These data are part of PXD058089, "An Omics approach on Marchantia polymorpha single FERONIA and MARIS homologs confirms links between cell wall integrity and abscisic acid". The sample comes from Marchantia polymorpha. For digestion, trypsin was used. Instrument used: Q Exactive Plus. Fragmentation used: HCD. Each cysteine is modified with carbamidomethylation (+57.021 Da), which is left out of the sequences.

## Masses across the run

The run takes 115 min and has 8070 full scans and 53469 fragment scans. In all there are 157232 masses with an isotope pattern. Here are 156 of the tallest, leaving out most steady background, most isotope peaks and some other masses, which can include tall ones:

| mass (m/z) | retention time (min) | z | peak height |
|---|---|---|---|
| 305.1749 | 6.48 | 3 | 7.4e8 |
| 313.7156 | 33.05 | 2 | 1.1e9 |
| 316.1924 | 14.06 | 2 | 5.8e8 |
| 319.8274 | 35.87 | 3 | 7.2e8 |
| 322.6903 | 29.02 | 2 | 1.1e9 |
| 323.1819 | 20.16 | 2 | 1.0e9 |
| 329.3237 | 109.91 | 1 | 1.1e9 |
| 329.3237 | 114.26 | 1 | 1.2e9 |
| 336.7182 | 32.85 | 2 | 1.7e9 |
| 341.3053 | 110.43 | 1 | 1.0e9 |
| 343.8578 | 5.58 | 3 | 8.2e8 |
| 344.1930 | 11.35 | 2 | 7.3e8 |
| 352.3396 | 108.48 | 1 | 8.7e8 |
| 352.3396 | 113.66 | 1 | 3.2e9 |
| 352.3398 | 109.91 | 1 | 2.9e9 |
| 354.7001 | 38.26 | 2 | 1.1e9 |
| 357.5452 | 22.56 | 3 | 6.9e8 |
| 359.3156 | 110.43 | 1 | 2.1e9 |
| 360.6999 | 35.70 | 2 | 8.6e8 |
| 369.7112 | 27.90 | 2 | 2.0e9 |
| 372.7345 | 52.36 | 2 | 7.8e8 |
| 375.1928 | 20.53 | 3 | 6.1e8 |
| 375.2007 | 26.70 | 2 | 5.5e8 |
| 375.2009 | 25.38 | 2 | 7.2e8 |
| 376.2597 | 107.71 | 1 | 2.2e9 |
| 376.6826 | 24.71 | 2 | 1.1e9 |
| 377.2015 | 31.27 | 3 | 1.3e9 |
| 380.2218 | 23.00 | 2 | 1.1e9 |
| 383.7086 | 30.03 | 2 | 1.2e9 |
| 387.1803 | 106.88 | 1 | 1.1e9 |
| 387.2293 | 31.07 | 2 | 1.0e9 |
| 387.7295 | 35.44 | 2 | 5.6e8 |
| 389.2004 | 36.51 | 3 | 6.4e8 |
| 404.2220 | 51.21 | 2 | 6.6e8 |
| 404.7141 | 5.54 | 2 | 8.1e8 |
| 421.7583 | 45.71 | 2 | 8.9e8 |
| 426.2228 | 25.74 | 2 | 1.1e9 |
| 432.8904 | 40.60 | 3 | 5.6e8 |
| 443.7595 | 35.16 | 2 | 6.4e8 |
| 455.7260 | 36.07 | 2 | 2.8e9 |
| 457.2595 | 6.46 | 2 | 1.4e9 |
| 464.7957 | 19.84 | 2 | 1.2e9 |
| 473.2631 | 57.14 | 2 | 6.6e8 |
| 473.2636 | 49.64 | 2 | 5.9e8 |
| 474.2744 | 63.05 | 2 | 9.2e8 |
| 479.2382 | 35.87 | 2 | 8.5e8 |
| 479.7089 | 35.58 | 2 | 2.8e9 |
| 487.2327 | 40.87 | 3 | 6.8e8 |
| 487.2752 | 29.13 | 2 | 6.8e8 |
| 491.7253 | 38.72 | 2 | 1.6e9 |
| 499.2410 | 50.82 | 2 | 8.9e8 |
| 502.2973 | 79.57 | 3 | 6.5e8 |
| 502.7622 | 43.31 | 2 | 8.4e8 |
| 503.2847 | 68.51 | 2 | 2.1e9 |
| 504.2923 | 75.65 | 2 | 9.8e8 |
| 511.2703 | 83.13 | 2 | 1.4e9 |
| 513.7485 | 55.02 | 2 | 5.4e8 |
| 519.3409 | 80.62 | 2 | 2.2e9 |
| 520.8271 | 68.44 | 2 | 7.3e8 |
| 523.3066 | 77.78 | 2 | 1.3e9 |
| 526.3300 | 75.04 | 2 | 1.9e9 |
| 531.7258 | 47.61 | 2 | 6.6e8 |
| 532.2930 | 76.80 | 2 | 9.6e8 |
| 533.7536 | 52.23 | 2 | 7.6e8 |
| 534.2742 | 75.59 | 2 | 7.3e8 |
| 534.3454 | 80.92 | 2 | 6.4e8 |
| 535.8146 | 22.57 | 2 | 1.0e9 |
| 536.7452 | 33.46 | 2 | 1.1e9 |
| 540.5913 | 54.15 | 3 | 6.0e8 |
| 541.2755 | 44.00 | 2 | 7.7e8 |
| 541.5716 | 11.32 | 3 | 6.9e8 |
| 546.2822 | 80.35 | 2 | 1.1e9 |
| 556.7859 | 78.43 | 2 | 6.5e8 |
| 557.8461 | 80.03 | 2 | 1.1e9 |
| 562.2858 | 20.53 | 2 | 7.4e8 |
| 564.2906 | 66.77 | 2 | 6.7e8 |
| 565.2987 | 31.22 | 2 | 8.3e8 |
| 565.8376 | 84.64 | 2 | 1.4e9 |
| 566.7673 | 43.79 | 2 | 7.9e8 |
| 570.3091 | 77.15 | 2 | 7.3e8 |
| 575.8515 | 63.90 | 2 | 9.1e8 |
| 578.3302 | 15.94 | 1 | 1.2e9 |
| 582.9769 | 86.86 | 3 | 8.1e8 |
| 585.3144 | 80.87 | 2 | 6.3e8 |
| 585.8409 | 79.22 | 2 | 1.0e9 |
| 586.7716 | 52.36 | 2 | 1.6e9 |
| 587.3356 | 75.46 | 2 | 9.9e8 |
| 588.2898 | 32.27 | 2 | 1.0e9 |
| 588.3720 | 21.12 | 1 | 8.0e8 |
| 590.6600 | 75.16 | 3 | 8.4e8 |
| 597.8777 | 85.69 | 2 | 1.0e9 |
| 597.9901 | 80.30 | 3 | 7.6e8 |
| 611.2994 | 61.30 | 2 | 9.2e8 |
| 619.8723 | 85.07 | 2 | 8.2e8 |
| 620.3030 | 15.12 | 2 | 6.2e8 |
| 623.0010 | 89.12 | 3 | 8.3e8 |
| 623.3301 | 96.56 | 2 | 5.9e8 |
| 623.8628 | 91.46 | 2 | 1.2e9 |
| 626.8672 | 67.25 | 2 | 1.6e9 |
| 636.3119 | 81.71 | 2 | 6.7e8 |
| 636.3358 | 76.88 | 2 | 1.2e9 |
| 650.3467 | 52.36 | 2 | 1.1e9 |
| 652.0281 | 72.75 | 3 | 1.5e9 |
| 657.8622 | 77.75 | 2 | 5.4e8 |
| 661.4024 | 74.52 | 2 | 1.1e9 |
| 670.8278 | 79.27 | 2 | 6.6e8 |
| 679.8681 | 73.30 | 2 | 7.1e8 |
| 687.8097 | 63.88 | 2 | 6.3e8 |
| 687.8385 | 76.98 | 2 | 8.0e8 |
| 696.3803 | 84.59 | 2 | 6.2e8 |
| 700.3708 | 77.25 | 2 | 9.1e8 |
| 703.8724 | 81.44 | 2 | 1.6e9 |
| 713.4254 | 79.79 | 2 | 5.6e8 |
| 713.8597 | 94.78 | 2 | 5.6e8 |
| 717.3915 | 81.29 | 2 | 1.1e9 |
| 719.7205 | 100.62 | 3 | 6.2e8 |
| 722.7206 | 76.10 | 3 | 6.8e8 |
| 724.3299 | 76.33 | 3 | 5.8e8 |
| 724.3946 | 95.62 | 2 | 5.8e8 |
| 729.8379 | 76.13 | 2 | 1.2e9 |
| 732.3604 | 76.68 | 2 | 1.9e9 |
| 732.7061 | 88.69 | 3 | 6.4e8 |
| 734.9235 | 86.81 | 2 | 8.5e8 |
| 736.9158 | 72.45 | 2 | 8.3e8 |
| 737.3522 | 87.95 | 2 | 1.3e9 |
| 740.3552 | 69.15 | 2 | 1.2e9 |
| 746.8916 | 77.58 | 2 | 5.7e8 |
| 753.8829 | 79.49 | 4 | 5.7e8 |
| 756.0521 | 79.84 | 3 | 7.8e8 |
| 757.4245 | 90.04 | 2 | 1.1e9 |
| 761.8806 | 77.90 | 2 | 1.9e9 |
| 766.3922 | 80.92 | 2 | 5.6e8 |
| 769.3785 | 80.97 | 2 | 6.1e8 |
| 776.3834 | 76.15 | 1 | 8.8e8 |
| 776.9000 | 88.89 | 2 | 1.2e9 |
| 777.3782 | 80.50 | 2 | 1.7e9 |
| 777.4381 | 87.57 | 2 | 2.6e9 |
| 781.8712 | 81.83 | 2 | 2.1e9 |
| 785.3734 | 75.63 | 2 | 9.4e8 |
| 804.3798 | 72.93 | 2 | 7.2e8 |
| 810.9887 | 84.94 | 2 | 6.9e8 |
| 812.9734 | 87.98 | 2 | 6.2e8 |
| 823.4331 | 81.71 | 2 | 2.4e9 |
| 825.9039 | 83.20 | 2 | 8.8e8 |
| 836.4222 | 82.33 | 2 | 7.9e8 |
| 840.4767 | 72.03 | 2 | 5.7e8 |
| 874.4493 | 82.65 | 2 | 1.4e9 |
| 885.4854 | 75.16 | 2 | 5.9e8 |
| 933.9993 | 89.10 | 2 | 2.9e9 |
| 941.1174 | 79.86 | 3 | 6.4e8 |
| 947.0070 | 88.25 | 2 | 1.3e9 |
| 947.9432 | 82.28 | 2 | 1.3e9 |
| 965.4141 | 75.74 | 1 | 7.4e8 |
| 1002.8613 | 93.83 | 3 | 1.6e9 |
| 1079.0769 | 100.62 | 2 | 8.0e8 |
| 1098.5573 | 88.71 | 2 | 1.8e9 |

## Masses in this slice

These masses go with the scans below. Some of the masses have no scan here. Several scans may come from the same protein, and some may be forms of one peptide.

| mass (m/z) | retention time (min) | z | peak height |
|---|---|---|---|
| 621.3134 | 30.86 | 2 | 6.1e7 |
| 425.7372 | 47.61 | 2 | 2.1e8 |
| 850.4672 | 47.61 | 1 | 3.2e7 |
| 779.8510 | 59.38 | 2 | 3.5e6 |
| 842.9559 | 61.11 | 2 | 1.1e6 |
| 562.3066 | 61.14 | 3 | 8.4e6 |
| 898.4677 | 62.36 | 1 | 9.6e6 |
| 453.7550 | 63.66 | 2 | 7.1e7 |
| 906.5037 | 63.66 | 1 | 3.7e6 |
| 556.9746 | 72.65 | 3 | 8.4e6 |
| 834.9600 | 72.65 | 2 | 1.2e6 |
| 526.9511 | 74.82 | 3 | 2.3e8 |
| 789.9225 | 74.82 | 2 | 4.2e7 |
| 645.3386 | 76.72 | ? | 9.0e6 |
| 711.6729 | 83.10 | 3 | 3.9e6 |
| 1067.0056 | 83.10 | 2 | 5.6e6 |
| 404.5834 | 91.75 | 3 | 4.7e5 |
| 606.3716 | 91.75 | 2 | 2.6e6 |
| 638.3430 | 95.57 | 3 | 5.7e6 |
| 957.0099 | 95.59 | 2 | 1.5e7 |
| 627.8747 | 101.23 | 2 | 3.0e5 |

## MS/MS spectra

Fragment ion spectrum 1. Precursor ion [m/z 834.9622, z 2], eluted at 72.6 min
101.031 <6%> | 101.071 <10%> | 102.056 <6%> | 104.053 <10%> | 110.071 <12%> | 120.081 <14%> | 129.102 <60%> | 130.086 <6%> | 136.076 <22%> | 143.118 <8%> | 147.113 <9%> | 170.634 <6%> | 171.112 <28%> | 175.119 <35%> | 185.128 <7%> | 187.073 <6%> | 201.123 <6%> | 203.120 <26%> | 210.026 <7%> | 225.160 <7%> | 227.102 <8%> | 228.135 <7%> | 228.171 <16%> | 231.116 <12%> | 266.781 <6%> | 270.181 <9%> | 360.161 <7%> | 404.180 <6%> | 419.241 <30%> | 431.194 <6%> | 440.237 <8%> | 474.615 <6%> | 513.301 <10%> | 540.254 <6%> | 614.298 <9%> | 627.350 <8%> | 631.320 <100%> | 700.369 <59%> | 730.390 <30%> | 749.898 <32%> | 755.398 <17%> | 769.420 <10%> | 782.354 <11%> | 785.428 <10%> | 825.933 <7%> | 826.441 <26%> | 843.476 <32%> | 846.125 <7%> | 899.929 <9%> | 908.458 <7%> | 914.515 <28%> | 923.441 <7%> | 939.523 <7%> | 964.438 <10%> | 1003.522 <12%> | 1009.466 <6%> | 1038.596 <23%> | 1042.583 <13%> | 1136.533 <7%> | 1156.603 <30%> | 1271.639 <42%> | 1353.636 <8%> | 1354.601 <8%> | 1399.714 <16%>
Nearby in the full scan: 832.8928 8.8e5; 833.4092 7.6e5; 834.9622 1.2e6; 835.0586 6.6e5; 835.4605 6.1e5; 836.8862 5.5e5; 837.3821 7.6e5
Ions assigned: 631.320 is y5; 700.369 is y12++; 1271.639 is y11; 175.119 is y1; 843.476 is y7; 749.898 is y13++; 1156.603 is y10; 419.241 is y3; 730.390 is y6; 171.112 is b2; 914.515 is y8; 826.441 is b8; 1038.596 is b10; 755.398 is b7; 228.171 is internal-VK; 1399.714 is y12; 1042.583 is y9; 104.053 is immonium M; 785.428 is y14++; 513.301 is b5; 101.071 is immonium Q; 614.298 is y5-NH3; 270.181 is b3; 143.118 is a2; 627.350 is b6; 939.523 is b9; 185.128 is internal-AL
Possible identities:
  VAVKDNQALVPDLMR, probability 99%

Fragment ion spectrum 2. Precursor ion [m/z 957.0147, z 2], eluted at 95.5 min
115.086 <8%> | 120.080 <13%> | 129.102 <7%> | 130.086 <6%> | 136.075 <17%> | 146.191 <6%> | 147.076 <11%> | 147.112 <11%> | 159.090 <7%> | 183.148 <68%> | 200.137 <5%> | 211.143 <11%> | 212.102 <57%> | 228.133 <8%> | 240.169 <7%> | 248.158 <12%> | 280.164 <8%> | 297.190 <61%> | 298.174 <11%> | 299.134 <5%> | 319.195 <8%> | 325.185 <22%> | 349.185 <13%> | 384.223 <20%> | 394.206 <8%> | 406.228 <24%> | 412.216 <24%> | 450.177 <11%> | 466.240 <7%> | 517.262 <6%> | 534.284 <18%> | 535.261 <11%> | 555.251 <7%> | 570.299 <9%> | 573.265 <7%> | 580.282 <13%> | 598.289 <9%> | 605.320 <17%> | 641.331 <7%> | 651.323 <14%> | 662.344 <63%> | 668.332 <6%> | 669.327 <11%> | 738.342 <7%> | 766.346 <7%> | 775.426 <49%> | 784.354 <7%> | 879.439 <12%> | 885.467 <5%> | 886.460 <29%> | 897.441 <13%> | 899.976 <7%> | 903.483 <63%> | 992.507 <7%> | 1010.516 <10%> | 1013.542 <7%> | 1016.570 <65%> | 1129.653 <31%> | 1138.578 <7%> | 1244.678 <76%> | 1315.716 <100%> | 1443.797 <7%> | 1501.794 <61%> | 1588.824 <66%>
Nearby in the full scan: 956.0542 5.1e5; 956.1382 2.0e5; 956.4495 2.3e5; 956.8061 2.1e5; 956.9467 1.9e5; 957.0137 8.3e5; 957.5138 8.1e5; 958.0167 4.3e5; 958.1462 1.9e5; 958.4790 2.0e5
Ions assigned: 1315.716 is y13; 1244.678 is y12; 183.148 is internal-PI-CO; 1588.824 is y15; 1016.570 is y10; 662.344 is y7; 903.483 is y9; 297.190 is a4; 1501.794 is y14; 212.102 is b3; 775.426 is y8; 1129.653 is y11; 886.460 is y9-NH3; 412.216 is b5; 406.228 is y4; 325.185 is b4; 384.223 is a5; 534.284 is y5; 605.320 is y6; 651.323 is b7-H2O; 580.282 is b6-H2O; 897.441 is b9; 248.158 is y2; 879.439 is b9-H2O; 211.143 is internal-PI; 147.112 is y1; 298.174 is internal-PIS; 669.327 is b7; 1010.516 is b10; 598.289 is b6; 570.299 is a6; 394.206 is b5-H2O; 319.195 is y3; 280.164 is internal-PIS-H2O; 159.090 is immonium W; 129.102 is y1-H2O; 766.346 is b8-H2O; 784.354 is b8; 1138.578 is b11; 899.976 is y17++; 992.507 is b10-H2O; 130.086 is y1-NH3; 517.262 is y5-NH3; 885.467 is y9-H2O
Possible identities:
  GGPISWADLIQLGAQSATK, probability 99%

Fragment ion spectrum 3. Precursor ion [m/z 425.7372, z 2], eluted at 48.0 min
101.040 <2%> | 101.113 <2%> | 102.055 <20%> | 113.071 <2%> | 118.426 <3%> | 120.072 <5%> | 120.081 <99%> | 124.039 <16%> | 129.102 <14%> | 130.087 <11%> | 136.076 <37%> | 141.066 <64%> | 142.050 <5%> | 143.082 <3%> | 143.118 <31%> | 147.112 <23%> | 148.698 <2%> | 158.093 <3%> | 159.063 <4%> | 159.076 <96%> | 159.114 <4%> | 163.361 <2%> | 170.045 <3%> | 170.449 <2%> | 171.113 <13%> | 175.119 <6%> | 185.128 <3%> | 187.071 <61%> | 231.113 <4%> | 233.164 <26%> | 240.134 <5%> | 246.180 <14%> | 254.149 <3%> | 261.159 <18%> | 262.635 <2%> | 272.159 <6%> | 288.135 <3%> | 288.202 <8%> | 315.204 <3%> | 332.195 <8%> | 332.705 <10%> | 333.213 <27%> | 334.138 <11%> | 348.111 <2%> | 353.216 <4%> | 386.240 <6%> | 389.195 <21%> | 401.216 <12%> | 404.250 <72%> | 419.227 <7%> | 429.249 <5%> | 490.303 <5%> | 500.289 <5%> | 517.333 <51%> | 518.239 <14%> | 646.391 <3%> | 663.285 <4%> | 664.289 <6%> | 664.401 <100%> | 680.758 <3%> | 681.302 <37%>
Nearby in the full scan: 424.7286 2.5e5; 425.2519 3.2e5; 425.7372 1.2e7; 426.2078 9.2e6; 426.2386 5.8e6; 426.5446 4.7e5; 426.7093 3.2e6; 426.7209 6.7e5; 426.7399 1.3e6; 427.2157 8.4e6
Ions assigned: 664.401 is y6; 120.081 is immonium F; 159.076 is a2; 404.250 is y4; 187.071 is b2; 517.333 is y5; 333.213 is y3; 233.164 is internal-FL-CO; 147.112 is y1; 102.055 is immonium E; 261.159 is internal-FL; 246.180 is y2; 129.102 is y1-H2O; 130.087 is y1-NH3; 334.138 is b3; 332.705 is y6++; 332.195 is internal-FLA; 419.227 is internal-FLAS; 272.159 is internal-LAS; 386.240 is y4-H2O; 254.149 is internal-LAS-H2O; 646.391 is y6-H2O; 185.128 is internal-LA; 315.204 is y3-H2O
Possible identities:
  GEFLASVK, probability 99%

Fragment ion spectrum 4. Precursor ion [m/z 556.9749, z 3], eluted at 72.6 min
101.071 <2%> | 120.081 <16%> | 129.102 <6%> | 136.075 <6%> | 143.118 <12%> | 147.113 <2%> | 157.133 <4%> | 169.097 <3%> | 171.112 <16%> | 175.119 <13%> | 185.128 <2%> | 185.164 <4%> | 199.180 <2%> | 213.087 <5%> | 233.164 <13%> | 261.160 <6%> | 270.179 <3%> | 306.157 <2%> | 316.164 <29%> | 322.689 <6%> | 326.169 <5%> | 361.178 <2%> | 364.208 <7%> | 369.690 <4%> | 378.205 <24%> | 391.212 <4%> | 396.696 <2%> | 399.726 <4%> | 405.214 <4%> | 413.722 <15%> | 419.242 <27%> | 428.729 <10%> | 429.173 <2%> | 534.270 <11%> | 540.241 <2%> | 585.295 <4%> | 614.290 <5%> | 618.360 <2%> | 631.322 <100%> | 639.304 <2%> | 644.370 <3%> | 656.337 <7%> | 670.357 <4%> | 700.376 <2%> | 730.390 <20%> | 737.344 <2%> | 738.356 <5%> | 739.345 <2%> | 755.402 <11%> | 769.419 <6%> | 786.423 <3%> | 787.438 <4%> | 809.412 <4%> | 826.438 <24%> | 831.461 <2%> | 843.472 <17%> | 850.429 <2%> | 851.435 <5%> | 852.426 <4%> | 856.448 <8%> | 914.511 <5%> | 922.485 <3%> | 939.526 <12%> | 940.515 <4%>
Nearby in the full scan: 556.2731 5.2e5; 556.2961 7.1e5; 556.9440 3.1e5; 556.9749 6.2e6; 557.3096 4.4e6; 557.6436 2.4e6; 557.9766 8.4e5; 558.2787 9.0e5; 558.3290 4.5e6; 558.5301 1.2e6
Same neutral mass as scan 1, in a different charge state and at about the same time. Shared peaks include that scan's b9, y1, y3, y5, y6, y7, y8 and y12++.
Ions assigned: 631.322 is y5; 316.164 is y5++; 419.242 is y3; 378.205 is b7++; 826.438 is b8; 730.390 is y6; 843.472 is y7; 171.112 is b2; 413.722 is b8++; 175.119 is y1; 939.526 is b9; 143.118 is a2; 755.402 is b7; 534.270 is y4; 326.169 is internal-PDL; 614.290 is y5-NH3; 213.087 is internal-PD; 914.511 is y8; 405.214 is b8-NH3++; 369.690 is b7-NH3++; 809.412 is b8-NH3; 157.133 is internal-AL-CO; 270.179 is b3; 101.071 is immonium Q; 185.128 is internal-AL; 429.173 is internal-DNQA; 700.376 is y12++; 306.157 is y2
Possible identities:
  VAVKDNQALVPDLMR, probability 99%

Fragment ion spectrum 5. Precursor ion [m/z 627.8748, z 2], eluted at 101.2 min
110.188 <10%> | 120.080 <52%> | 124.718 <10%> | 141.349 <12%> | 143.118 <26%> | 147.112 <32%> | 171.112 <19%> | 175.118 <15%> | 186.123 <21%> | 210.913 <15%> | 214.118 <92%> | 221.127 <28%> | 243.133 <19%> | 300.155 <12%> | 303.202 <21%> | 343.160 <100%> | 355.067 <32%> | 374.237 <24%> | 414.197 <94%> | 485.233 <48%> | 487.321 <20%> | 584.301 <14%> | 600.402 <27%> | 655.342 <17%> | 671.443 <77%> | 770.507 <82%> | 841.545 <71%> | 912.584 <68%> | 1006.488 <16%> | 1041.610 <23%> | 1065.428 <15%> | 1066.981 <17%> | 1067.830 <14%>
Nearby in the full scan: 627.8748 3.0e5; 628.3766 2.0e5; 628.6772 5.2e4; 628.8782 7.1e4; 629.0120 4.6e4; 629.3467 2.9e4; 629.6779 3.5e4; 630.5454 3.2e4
Ions assigned: 343.160 is b3; 414.197 is b4; 214.118 is b2; 770.507 is y8; 671.443 is y7; 841.545 is y9; 912.584 is y10; 485.233 is b5; 147.112 is y1; 600.402 is y6; 143.118 is internal-AV-CO; 374.237 is y4; 186.123 is a2; 303.202 is y3; 487.321 is y5; 171.112 is internal-AV; 243.133 is internal-LE; 655.342 is b7; 584.301 is b6
Possible identities:
  [Carbamyl]-GLEAAVALLAGVK, probability 90%

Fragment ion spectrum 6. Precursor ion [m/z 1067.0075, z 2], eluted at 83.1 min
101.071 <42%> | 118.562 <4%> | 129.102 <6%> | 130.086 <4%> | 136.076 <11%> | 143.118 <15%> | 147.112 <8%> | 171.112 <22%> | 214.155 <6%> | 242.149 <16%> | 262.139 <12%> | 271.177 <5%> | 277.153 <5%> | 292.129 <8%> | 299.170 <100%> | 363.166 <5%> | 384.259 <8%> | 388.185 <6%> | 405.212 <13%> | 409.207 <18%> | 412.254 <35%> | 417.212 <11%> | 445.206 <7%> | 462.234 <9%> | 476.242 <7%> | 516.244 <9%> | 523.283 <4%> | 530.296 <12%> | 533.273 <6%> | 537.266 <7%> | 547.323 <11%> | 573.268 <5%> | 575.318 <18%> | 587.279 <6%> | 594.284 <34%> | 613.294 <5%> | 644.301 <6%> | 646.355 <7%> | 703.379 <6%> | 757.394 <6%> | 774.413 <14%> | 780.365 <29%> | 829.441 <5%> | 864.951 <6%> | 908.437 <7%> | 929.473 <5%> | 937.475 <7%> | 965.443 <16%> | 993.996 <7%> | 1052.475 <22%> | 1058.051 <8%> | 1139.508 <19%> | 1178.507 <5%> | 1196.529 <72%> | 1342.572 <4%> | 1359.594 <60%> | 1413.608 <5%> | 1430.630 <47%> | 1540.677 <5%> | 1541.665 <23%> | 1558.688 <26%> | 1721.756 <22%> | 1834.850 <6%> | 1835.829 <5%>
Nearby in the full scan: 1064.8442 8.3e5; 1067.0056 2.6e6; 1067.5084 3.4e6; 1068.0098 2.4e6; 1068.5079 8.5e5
Ions assigned: 299.170 is b3; 1196.529 is y11; 1359.594 is y12; 1430.630 is y13; 101.071 is immonium Q; 412.254 is b4; 594.284 is y5; 780.365 is y6; 1558.688 is y14; 1541.665 is y14-NH3; 171.112 is b2; 1052.475 is y9; 1721.756 is y15; 1139.508 is y10; 409.207 is y3; 575.318 is b5; 242.149 is internal-LQ; 965.443 is y8; 143.118 is a2; 774.413 is b7; 405.212 is internal-QLY; 262.139 is y2; 547.323 is a5; 136.076 is immonium Y; 384.259 is a4; 292.129 is internal-YQ; 147.112 is y1; 937.475 is b8; 537.266 is y4; 533.273 is internal-QLYQ; 129.102 is y1-H2O; 703.379 is b6; 214.155 is internal-LQ-CO; 277.153 is internal-LY; 1540.677 is y14-H2O; 363.166 is internal-YQA; 1413.608 is y13-NH3; 271.177 is a3; 1342.572 is y12-NH3; 130.086 is y1-NH3
Possible identities:
  GLQLYQAYGSSGQWGQFDK, probability 99%

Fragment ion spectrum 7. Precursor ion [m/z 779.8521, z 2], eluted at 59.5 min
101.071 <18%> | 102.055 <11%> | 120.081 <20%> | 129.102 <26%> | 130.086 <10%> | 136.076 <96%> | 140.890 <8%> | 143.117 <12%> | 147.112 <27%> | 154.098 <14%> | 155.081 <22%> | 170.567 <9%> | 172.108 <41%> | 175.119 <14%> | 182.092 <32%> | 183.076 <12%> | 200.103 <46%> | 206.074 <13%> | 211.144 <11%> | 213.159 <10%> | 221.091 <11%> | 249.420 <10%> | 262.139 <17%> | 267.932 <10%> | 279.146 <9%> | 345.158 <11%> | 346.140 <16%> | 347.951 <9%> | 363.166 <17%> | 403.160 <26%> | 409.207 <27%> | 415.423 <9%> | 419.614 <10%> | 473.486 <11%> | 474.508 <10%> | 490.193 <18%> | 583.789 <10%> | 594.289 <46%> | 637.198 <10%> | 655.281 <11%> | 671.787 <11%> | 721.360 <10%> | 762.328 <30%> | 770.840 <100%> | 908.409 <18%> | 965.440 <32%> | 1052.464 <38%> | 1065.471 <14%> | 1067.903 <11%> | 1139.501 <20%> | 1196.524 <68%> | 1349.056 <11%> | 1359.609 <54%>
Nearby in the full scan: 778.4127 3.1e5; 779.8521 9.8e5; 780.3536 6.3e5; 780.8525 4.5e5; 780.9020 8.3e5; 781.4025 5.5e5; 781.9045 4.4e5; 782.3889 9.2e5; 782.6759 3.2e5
Against scan 6, the neutral mass is about 574.31 Da lighter. Recurring here: scan 6's y2, y3, y5, y8, y9, y10, y11 and y12. Shifted by that mass: that scan's b7 to 200.103 (b2 here), b8 to 363.166 (b3 here).
Ions assigned: 770.840 is precursor-H2O++; 136.076 is immonium Y; 1196.524 is y11; 1359.609 is y12; 200.103 is b2; 594.289 is y5; 172.108 is a2; 1052.464 is y9; 965.440 is y8; 182.092 is b2-H2O; 409.207 is y3; 147.112 is y1; 129.102 is y1-H2O; 403.160 is b4-NH3; 1139.501 is y10; 120.081 is immonium F; 490.193 is b5-NH3; 908.409 is y7; 101.071 is a1; 262.139 is y2; 363.166 is b3; 346.140 is b3-NH3; 183.076 is b2-NH3; 221.091 is internal-YG; 345.158 is b3-H2O; 671.787 is y12-NH3++; 130.086 is y1-NH3
Possible identities:
  QAYGSSGQWGQFDK, probability 99%

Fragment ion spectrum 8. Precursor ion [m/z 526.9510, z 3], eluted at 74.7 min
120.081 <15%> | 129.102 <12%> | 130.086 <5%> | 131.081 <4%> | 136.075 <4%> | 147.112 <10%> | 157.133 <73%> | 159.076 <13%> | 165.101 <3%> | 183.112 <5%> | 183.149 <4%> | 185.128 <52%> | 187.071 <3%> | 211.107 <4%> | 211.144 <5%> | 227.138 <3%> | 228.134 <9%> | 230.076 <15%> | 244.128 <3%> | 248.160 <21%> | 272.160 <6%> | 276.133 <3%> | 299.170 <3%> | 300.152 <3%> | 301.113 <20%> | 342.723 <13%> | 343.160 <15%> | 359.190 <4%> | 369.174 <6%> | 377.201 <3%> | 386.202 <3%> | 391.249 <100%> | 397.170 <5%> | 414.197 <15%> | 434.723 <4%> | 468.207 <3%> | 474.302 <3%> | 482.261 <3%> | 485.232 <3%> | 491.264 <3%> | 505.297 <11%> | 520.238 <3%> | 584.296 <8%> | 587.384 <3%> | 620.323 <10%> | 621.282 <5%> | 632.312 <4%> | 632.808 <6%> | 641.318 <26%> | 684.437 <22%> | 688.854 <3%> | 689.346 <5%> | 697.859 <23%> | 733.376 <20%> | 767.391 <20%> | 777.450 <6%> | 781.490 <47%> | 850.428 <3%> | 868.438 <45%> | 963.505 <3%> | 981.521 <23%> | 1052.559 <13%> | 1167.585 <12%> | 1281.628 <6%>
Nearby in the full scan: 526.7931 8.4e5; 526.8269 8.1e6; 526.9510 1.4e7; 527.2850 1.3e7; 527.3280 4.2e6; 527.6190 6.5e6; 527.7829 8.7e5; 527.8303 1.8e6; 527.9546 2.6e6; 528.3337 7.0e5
Ions assigned: 157.133 is a2; 185.128 is b2; 868.438 is y7; 641.318 is y11++; 697.859 is y12++; 981.521 is y8; 248.160 is y2; 733.376 is y13++; 767.391 is y6; 301.113 is internal-NDA; 414.197 is internal-ALND; 230.076 is internal-ND; 343.160 is internal-LND; 120.081 is immonium F; 1052.559 is y9; 1167.585 is y10; 129.102 is y1-H2O; 505.297 is y4; 147.112 is y1; 620.323 is y5; 228.134 is internal-LN; 584.296 is y10++; 1281.628 is y11; 632.808 is y11-NH3++; 130.086 is y1-NH3; 689.346 is y12-NH3++; 434.723 is y7++; 632.312 is y11-H2O++; 359.190 is y3-H2O; 850.428 is y7-H2O; 300.152 is internal-DAL; 244.128 is internal-DK; 377.201 is y3; 491.264 is y8++; 963.505 is y8-H2O; 187.071 is internal-DA; 688.854 is y12-H2O++; 299.170 is internal-ALN; 482.261 is y8-H2O++; 520.238 is internal-FDKE
Possible identities:
  LALNDALTFDKETK, probability 99%
Probable co-eluting peptide: SALPPLIVSR/2 at m/z 526.83, with 159.076 is b2; 272.160 is b3; 474.302 is y4; 587.384 is y5; 684.437 is y6; 781.490 is y7

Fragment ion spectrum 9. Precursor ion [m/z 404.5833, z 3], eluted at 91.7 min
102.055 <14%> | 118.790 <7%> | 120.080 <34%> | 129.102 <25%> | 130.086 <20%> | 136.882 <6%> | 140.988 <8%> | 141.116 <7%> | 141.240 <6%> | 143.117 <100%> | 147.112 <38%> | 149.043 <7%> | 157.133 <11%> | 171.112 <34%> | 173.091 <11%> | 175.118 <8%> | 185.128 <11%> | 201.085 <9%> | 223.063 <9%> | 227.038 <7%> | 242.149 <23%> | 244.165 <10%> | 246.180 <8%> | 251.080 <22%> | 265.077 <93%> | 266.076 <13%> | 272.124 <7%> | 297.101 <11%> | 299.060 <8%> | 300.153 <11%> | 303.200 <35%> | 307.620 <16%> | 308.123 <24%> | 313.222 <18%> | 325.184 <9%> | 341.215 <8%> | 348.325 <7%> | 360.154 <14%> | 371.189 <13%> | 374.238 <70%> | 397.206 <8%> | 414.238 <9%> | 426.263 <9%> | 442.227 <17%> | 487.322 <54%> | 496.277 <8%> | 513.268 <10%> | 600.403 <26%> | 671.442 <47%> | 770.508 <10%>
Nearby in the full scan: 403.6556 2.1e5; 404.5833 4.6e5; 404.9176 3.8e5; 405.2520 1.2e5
Against scan 5, this peptide measures about 43.01 Da lighter. Recurring here: that scan's y1, y3, y4, y5, y6, y7 and y8. Shifted by that mass: that scan's b2 to 171.112, b3 to 300.153, b4 to 371.189, b5 to 442.227.
Ions assigned: 143.117 is a2; 374.238 is y4; 487.322 is y5; 671.442 is y7; 147.112 is y1; 303.200 is y3; 171.112 is b2; 600.403 is y6; 129.102 is y1-H2O; 242.149 is internal-AAV; 130.086 is y1-NH3; 442.227 is b5; 102.055 is immonium E; 371.189 is b4; 185.128 is internal-AL; 157.133 is internal-AL-CO; 173.091 is internal-EA-CO; 300.153 is b3; 770.508 is y8; 244.165 is y5++; 201.085 is internal-EA; 246.180 is y2; 341.215 is internal-LAGV; 272.124 is internal-EAA
Possible identities:
  GLEAAVALLAGVK, probability 99%

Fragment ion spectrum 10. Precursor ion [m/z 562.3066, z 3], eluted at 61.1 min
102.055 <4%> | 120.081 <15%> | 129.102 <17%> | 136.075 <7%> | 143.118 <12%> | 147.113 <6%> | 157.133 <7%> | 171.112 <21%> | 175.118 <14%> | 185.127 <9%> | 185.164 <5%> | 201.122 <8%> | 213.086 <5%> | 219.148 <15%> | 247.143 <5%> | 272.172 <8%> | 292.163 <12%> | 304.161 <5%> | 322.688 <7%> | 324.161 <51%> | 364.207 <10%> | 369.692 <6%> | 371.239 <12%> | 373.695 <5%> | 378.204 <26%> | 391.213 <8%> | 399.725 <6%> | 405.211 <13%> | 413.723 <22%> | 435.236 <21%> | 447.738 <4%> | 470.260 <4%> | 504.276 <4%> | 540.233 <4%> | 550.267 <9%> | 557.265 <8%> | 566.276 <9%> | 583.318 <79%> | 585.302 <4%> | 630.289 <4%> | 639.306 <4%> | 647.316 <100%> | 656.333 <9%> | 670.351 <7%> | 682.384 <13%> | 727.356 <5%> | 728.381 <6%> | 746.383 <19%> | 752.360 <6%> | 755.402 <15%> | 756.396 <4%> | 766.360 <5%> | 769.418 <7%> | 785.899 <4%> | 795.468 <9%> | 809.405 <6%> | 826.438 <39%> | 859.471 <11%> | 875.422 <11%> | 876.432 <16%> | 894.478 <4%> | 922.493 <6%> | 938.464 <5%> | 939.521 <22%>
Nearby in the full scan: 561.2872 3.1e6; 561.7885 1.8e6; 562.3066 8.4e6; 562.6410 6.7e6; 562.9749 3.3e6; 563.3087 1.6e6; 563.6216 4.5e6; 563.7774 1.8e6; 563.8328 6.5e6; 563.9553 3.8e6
Compared with scan 1, the neutral mass is about 15.99 Da heavier. The peaks in common include that scan's b2, b7, b8, b9 and y1. Moved by the same mass: scan 1's y3 to 435.236, y5 to 647.316, y6 to 746.383, y7 to 859.471.
Ions assigned: 647.316 is y5; 583.318 is y5-CH4SO; 324.161 is y5++; 826.438 is b8; 378.204 is b7++; 939.521 is b9; 413.723 is b8++; 435.236 is y3; 171.112 is b2; 746.383 is y6; 755.402 is b7; 175.118 is y1; 682.384 is b13++; 405.211 is b8-NH3++; 371.239 is y3-CH4SO; 143.118 is a2; 292.163 is y5-CH4SO++; 859.471 is y7; 550.267 is y4; 795.468 is y7-CH4SO; 185.127 is internal-AL; 157.133 is internal-AL-CO; 809.405 is b8-NH3; 922.493 is b9-NH3; 369.692 is b7-NH3++; 373.695 is y6++; 213.086 is internal-PD; 470.260 is b9++; 630.289 is y5-NH3
Possible identities:
  VAVKDNQALVPDLM[Oxidation]R, probability 99%

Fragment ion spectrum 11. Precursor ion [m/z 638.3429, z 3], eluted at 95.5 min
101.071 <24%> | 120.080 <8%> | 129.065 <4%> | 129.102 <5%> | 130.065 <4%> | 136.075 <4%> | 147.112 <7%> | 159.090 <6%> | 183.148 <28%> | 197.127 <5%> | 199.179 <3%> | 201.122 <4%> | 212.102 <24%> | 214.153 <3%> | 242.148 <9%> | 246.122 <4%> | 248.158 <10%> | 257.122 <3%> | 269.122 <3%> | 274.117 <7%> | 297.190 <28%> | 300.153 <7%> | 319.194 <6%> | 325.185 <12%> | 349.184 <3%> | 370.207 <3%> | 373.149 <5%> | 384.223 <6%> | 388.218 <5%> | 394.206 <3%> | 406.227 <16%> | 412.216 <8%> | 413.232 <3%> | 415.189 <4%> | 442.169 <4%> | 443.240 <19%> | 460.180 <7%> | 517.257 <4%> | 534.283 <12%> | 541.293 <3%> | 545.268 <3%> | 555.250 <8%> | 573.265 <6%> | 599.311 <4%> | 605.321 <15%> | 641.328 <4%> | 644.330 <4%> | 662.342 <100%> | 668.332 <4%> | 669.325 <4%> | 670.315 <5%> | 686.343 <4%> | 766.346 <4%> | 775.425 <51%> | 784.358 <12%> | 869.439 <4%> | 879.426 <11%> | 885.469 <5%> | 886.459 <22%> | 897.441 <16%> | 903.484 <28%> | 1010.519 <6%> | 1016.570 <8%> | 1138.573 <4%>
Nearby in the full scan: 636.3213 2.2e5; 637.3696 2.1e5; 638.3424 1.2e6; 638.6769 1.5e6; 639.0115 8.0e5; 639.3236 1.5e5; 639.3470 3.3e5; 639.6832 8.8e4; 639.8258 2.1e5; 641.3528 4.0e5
Same neutral mass as scan 2, in a different charge state and at about the same time. The peaks in common include scan 2's y3, y4, y5, y6, y7, y8, y9 and y10.
Ions assigned: 662.342 is y7; 775.425 is y8; 297.190 is a4; 903.484 is y9; 212.102 is b3; 101.071 is immonium Q; 886.459 is y9-NH3; 443.240 is y9-H2O++; 897.441 is b9; 406.227 is y4; 605.321 is y6; 325.185 is b4; 534.283 is y5; 784.358 is b8; 879.426 is b9-H2O; 248.158 is y2; 242.148 is internal-IQ; 1016.570 is y10; 412.216 is b5; 460.180 is internal-SWAD; 274.117 is internal-SW; 300.153 is internal-ADL; 147.112 is y1; 159.090 is immonium W; 319.194 is y3; 384.223 is a5; 1010.519 is b10; 388.218 is y8++; 373.149 is internal-WAD; 670.315 is internal-PISWAD; 129.102 is y1-H2O; 885.469 is y9-H2O; 517.257 is y5-NH3; 766.346 is b8-H2O; 129.065 is internal-GA; 1138.573 is b11; 246.122 is internal-SW-CO; 669.325 is b7; 201.122 is internal-IS; 644.330 is y7-H2O; 370.207 is internal-QLGA; 257.122 is internal-GAQ; 394.206 is b5-H2O; 214.153 is internal-IQ-CO
Possible identities:
  GGPISWADLIQLGAQSATK, probability 99%

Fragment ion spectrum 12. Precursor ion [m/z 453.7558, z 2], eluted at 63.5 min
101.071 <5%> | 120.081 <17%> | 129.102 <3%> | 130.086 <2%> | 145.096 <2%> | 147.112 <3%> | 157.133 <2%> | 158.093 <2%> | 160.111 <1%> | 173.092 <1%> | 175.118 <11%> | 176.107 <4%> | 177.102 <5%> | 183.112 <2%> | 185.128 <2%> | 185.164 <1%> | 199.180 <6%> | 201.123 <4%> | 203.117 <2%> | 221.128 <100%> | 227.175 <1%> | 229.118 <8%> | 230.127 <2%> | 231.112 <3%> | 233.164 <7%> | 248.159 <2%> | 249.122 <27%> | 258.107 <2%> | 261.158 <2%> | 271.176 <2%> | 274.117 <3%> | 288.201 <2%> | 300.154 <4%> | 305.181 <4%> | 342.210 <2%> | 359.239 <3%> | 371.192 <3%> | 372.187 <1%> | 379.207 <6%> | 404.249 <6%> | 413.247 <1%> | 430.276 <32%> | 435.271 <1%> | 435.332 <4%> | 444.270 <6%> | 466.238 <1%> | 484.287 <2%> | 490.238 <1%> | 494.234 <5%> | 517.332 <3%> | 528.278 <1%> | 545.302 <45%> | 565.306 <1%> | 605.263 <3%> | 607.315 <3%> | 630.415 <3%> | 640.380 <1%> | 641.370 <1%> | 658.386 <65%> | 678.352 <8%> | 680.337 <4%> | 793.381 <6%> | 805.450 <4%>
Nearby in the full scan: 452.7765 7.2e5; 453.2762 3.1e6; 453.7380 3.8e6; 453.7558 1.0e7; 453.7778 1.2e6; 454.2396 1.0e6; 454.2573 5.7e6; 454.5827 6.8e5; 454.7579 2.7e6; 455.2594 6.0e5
Ions assigned: 221.128 is a2; 658.386 is y6; 545.302 is y5; 430.276 is y4; 249.122 is b2; 120.081 is immonium F; 175.118 is y1; 229.118 is internal-ID; 233.164 is internal-FI-CO; 300.154 is internal-IDA; 201.123 is internal-ID-CO; 805.450 is y7; 359.239 is y3; 231.112 is b2-H2O; 371.192 is internal-IDAA; 271.176 is y2-NH3; 157.133 is internal-AI-CO; 158.093 is y1-NH3; 258.107 is internal-DAA; 342.210 is y3-NH3; 288.201 is y2; 185.128 is internal-AI; 261.158 is internal-FI; 640.380 is y6-H2O; 528.278 is y5-NH3; 413.247 is y4-NH3
Possible identities:
  TFIDAAIR, probability 99%
Probable co-eluting peptide: QFLIVGTK/2 at m/z 453.28, with 147.112 is y1; 248.159 is y2; 305.181 is y3; 404.249 is y4; 517.332 is y5; 630.415 is y6

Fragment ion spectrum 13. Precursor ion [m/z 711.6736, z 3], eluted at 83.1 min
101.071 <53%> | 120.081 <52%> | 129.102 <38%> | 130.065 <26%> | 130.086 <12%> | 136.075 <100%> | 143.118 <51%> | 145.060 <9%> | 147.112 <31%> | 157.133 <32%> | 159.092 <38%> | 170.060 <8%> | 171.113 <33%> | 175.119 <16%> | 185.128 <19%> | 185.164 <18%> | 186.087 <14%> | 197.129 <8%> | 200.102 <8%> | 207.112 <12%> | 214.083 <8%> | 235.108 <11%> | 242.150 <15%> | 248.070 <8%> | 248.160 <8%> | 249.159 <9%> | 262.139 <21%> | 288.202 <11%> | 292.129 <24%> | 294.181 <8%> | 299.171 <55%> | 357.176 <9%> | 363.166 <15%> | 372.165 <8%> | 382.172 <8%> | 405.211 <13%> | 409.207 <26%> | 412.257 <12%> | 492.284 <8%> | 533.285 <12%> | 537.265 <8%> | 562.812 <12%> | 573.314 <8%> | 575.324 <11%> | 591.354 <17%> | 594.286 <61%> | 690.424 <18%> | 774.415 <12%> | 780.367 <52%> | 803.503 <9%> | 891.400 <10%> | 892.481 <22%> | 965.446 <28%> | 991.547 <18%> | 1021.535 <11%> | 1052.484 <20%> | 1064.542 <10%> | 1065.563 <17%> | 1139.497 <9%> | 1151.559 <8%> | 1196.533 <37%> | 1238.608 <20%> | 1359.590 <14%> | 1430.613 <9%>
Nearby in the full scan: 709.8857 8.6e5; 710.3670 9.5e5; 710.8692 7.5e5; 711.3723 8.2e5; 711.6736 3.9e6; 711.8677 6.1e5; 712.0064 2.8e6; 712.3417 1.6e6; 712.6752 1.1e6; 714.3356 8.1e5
Same neutral mass as scan 6, in a different charge state and at about the same time. The peaks in common include scan 6's y4, y5, y6, y8, y9, y10, y11 and y12.
Ions assigned: 136.075 is immonium Y; 594.286 is y5; 299.171 is b3; 101.071 is immonium Q; 780.367 is y6; 120.081 is immonium F; 143.118 is a2; 159.092 is immonium W; 129.102 is y1-H2O; 1196.533 is y11; 171.113 is b2; 147.112 is y1; 965.446 is y8; 409.207 is y3; 292.129 is internal-YQ; 262.139 is y2; 1052.484 is y9; 363.166 is internal-YQA; 242.150 is internal-LQ; 186.087 is internal-GQ; 1359.590 is y12; 405.211 is internal-QLY; 207.112 is internal-AY-CO; 130.086 is y1-NH3; 412.257 is b4; 774.415 is b7; 235.108 is internal-AY; 575.324 is b5; 891.400 is y7-NH3; 145.060 is internal-GS; 1139.497 is y10; 382.172 is y6-NH3++; 537.265 is y4; 200.102 is internal-QA; 372.165 is internal-GQW
Possible identities:
  GLQLYQAYGSSGQWGQFDK, probability 99%

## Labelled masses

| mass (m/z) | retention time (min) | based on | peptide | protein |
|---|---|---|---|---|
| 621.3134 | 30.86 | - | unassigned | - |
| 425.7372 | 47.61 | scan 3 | GEFLASVK | Plant heme peroxidase family profile domain-containing protein (A0A176VI51) |
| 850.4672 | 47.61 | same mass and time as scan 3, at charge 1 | GEFLASVK | Plant heme peroxidase family profile domain-containing protein (A0A176VI51) |
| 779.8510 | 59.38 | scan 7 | QAYGSSGQWGQFDK | Plant heme peroxidase family profile domain-containing protein (A0A176VI51) |
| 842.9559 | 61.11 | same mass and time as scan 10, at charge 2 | VAVKDNQALVPDLM[Oxidation]R | Plant heme peroxidase family profile domain-containing protein (A0A176VI51) |
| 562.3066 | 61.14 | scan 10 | VAVKDNQALVPDLM[Oxidation]R | Plant heme peroxidase family profile domain-containing protein (A0A176VI51) |
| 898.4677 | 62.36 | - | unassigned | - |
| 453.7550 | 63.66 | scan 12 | TFIDAAIR | Plant heme peroxidase family profile domain-containing protein (A0A176VI51) |
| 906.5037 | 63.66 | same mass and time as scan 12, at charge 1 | TFIDAAIR | Plant heme peroxidase family profile domain-containing protein (A0A176VI51) |
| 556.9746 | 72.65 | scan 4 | VAVKDNQALVPDLMR | Plant heme peroxidase family profile domain-containing protein (A0A176VI51) |
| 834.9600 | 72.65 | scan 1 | VAVKDNQALVPDLMR | Plant heme peroxidase family profile domain-containing protein (A0A176VI51) |
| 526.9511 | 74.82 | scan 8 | LALNDALTFDKETK | Plant heme peroxidase family profile domain-containing protein (A0A176VI51) |
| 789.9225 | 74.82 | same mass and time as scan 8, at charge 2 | LALNDALTFDKETK | Plant heme peroxidase family profile domain-containing protein (A0A176VI51) |
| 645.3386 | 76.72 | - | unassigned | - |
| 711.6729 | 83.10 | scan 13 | GLQLYQAYGSSGQWGQFDK | Plant heme peroxidase family profile domain-containing protein (A0A176VI51) |
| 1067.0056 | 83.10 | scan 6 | GLQLYQAYGSSGQWGQFDK | Plant heme peroxidase family profile domain-containing protein (A0A176VI51) |
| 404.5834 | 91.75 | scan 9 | GLEAAVALLAGVK | Plant heme peroxidase family profile domain-containing protein (A0A176VI51) |
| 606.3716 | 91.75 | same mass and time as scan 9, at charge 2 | GLEAAVALLAGVK | Plant heme peroxidase family profile domain-containing protein (A0A176VI51) |
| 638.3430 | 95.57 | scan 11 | GGPISWADLIQLGAQSATK | Plant heme peroxidase family profile domain-containing protein (A0A176VI51) |
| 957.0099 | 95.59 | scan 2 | GGPISWADLIQLGAQSATK | Plant heme peroxidase family profile domain-containing protein (A0A176VI51) |
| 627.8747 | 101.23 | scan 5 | [Carbamyl]-GLEAAVALLAGVK | Plant heme peroxidase family profile domain-containing protein (A0A176VI51) |

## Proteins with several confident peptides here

- Scans 1, 2, 3, 4, 5, 6, 7, 8, 9, 10, 11, 12 and 13: 8 peptides of Plant heme peroxidase family profile domain-containing protein (AXG93_154s1120, A0A176VI51). These scans cover residues 97-104, 109-137, 156-168, 177-195, 197-204 and 213-231 of its 483 residues.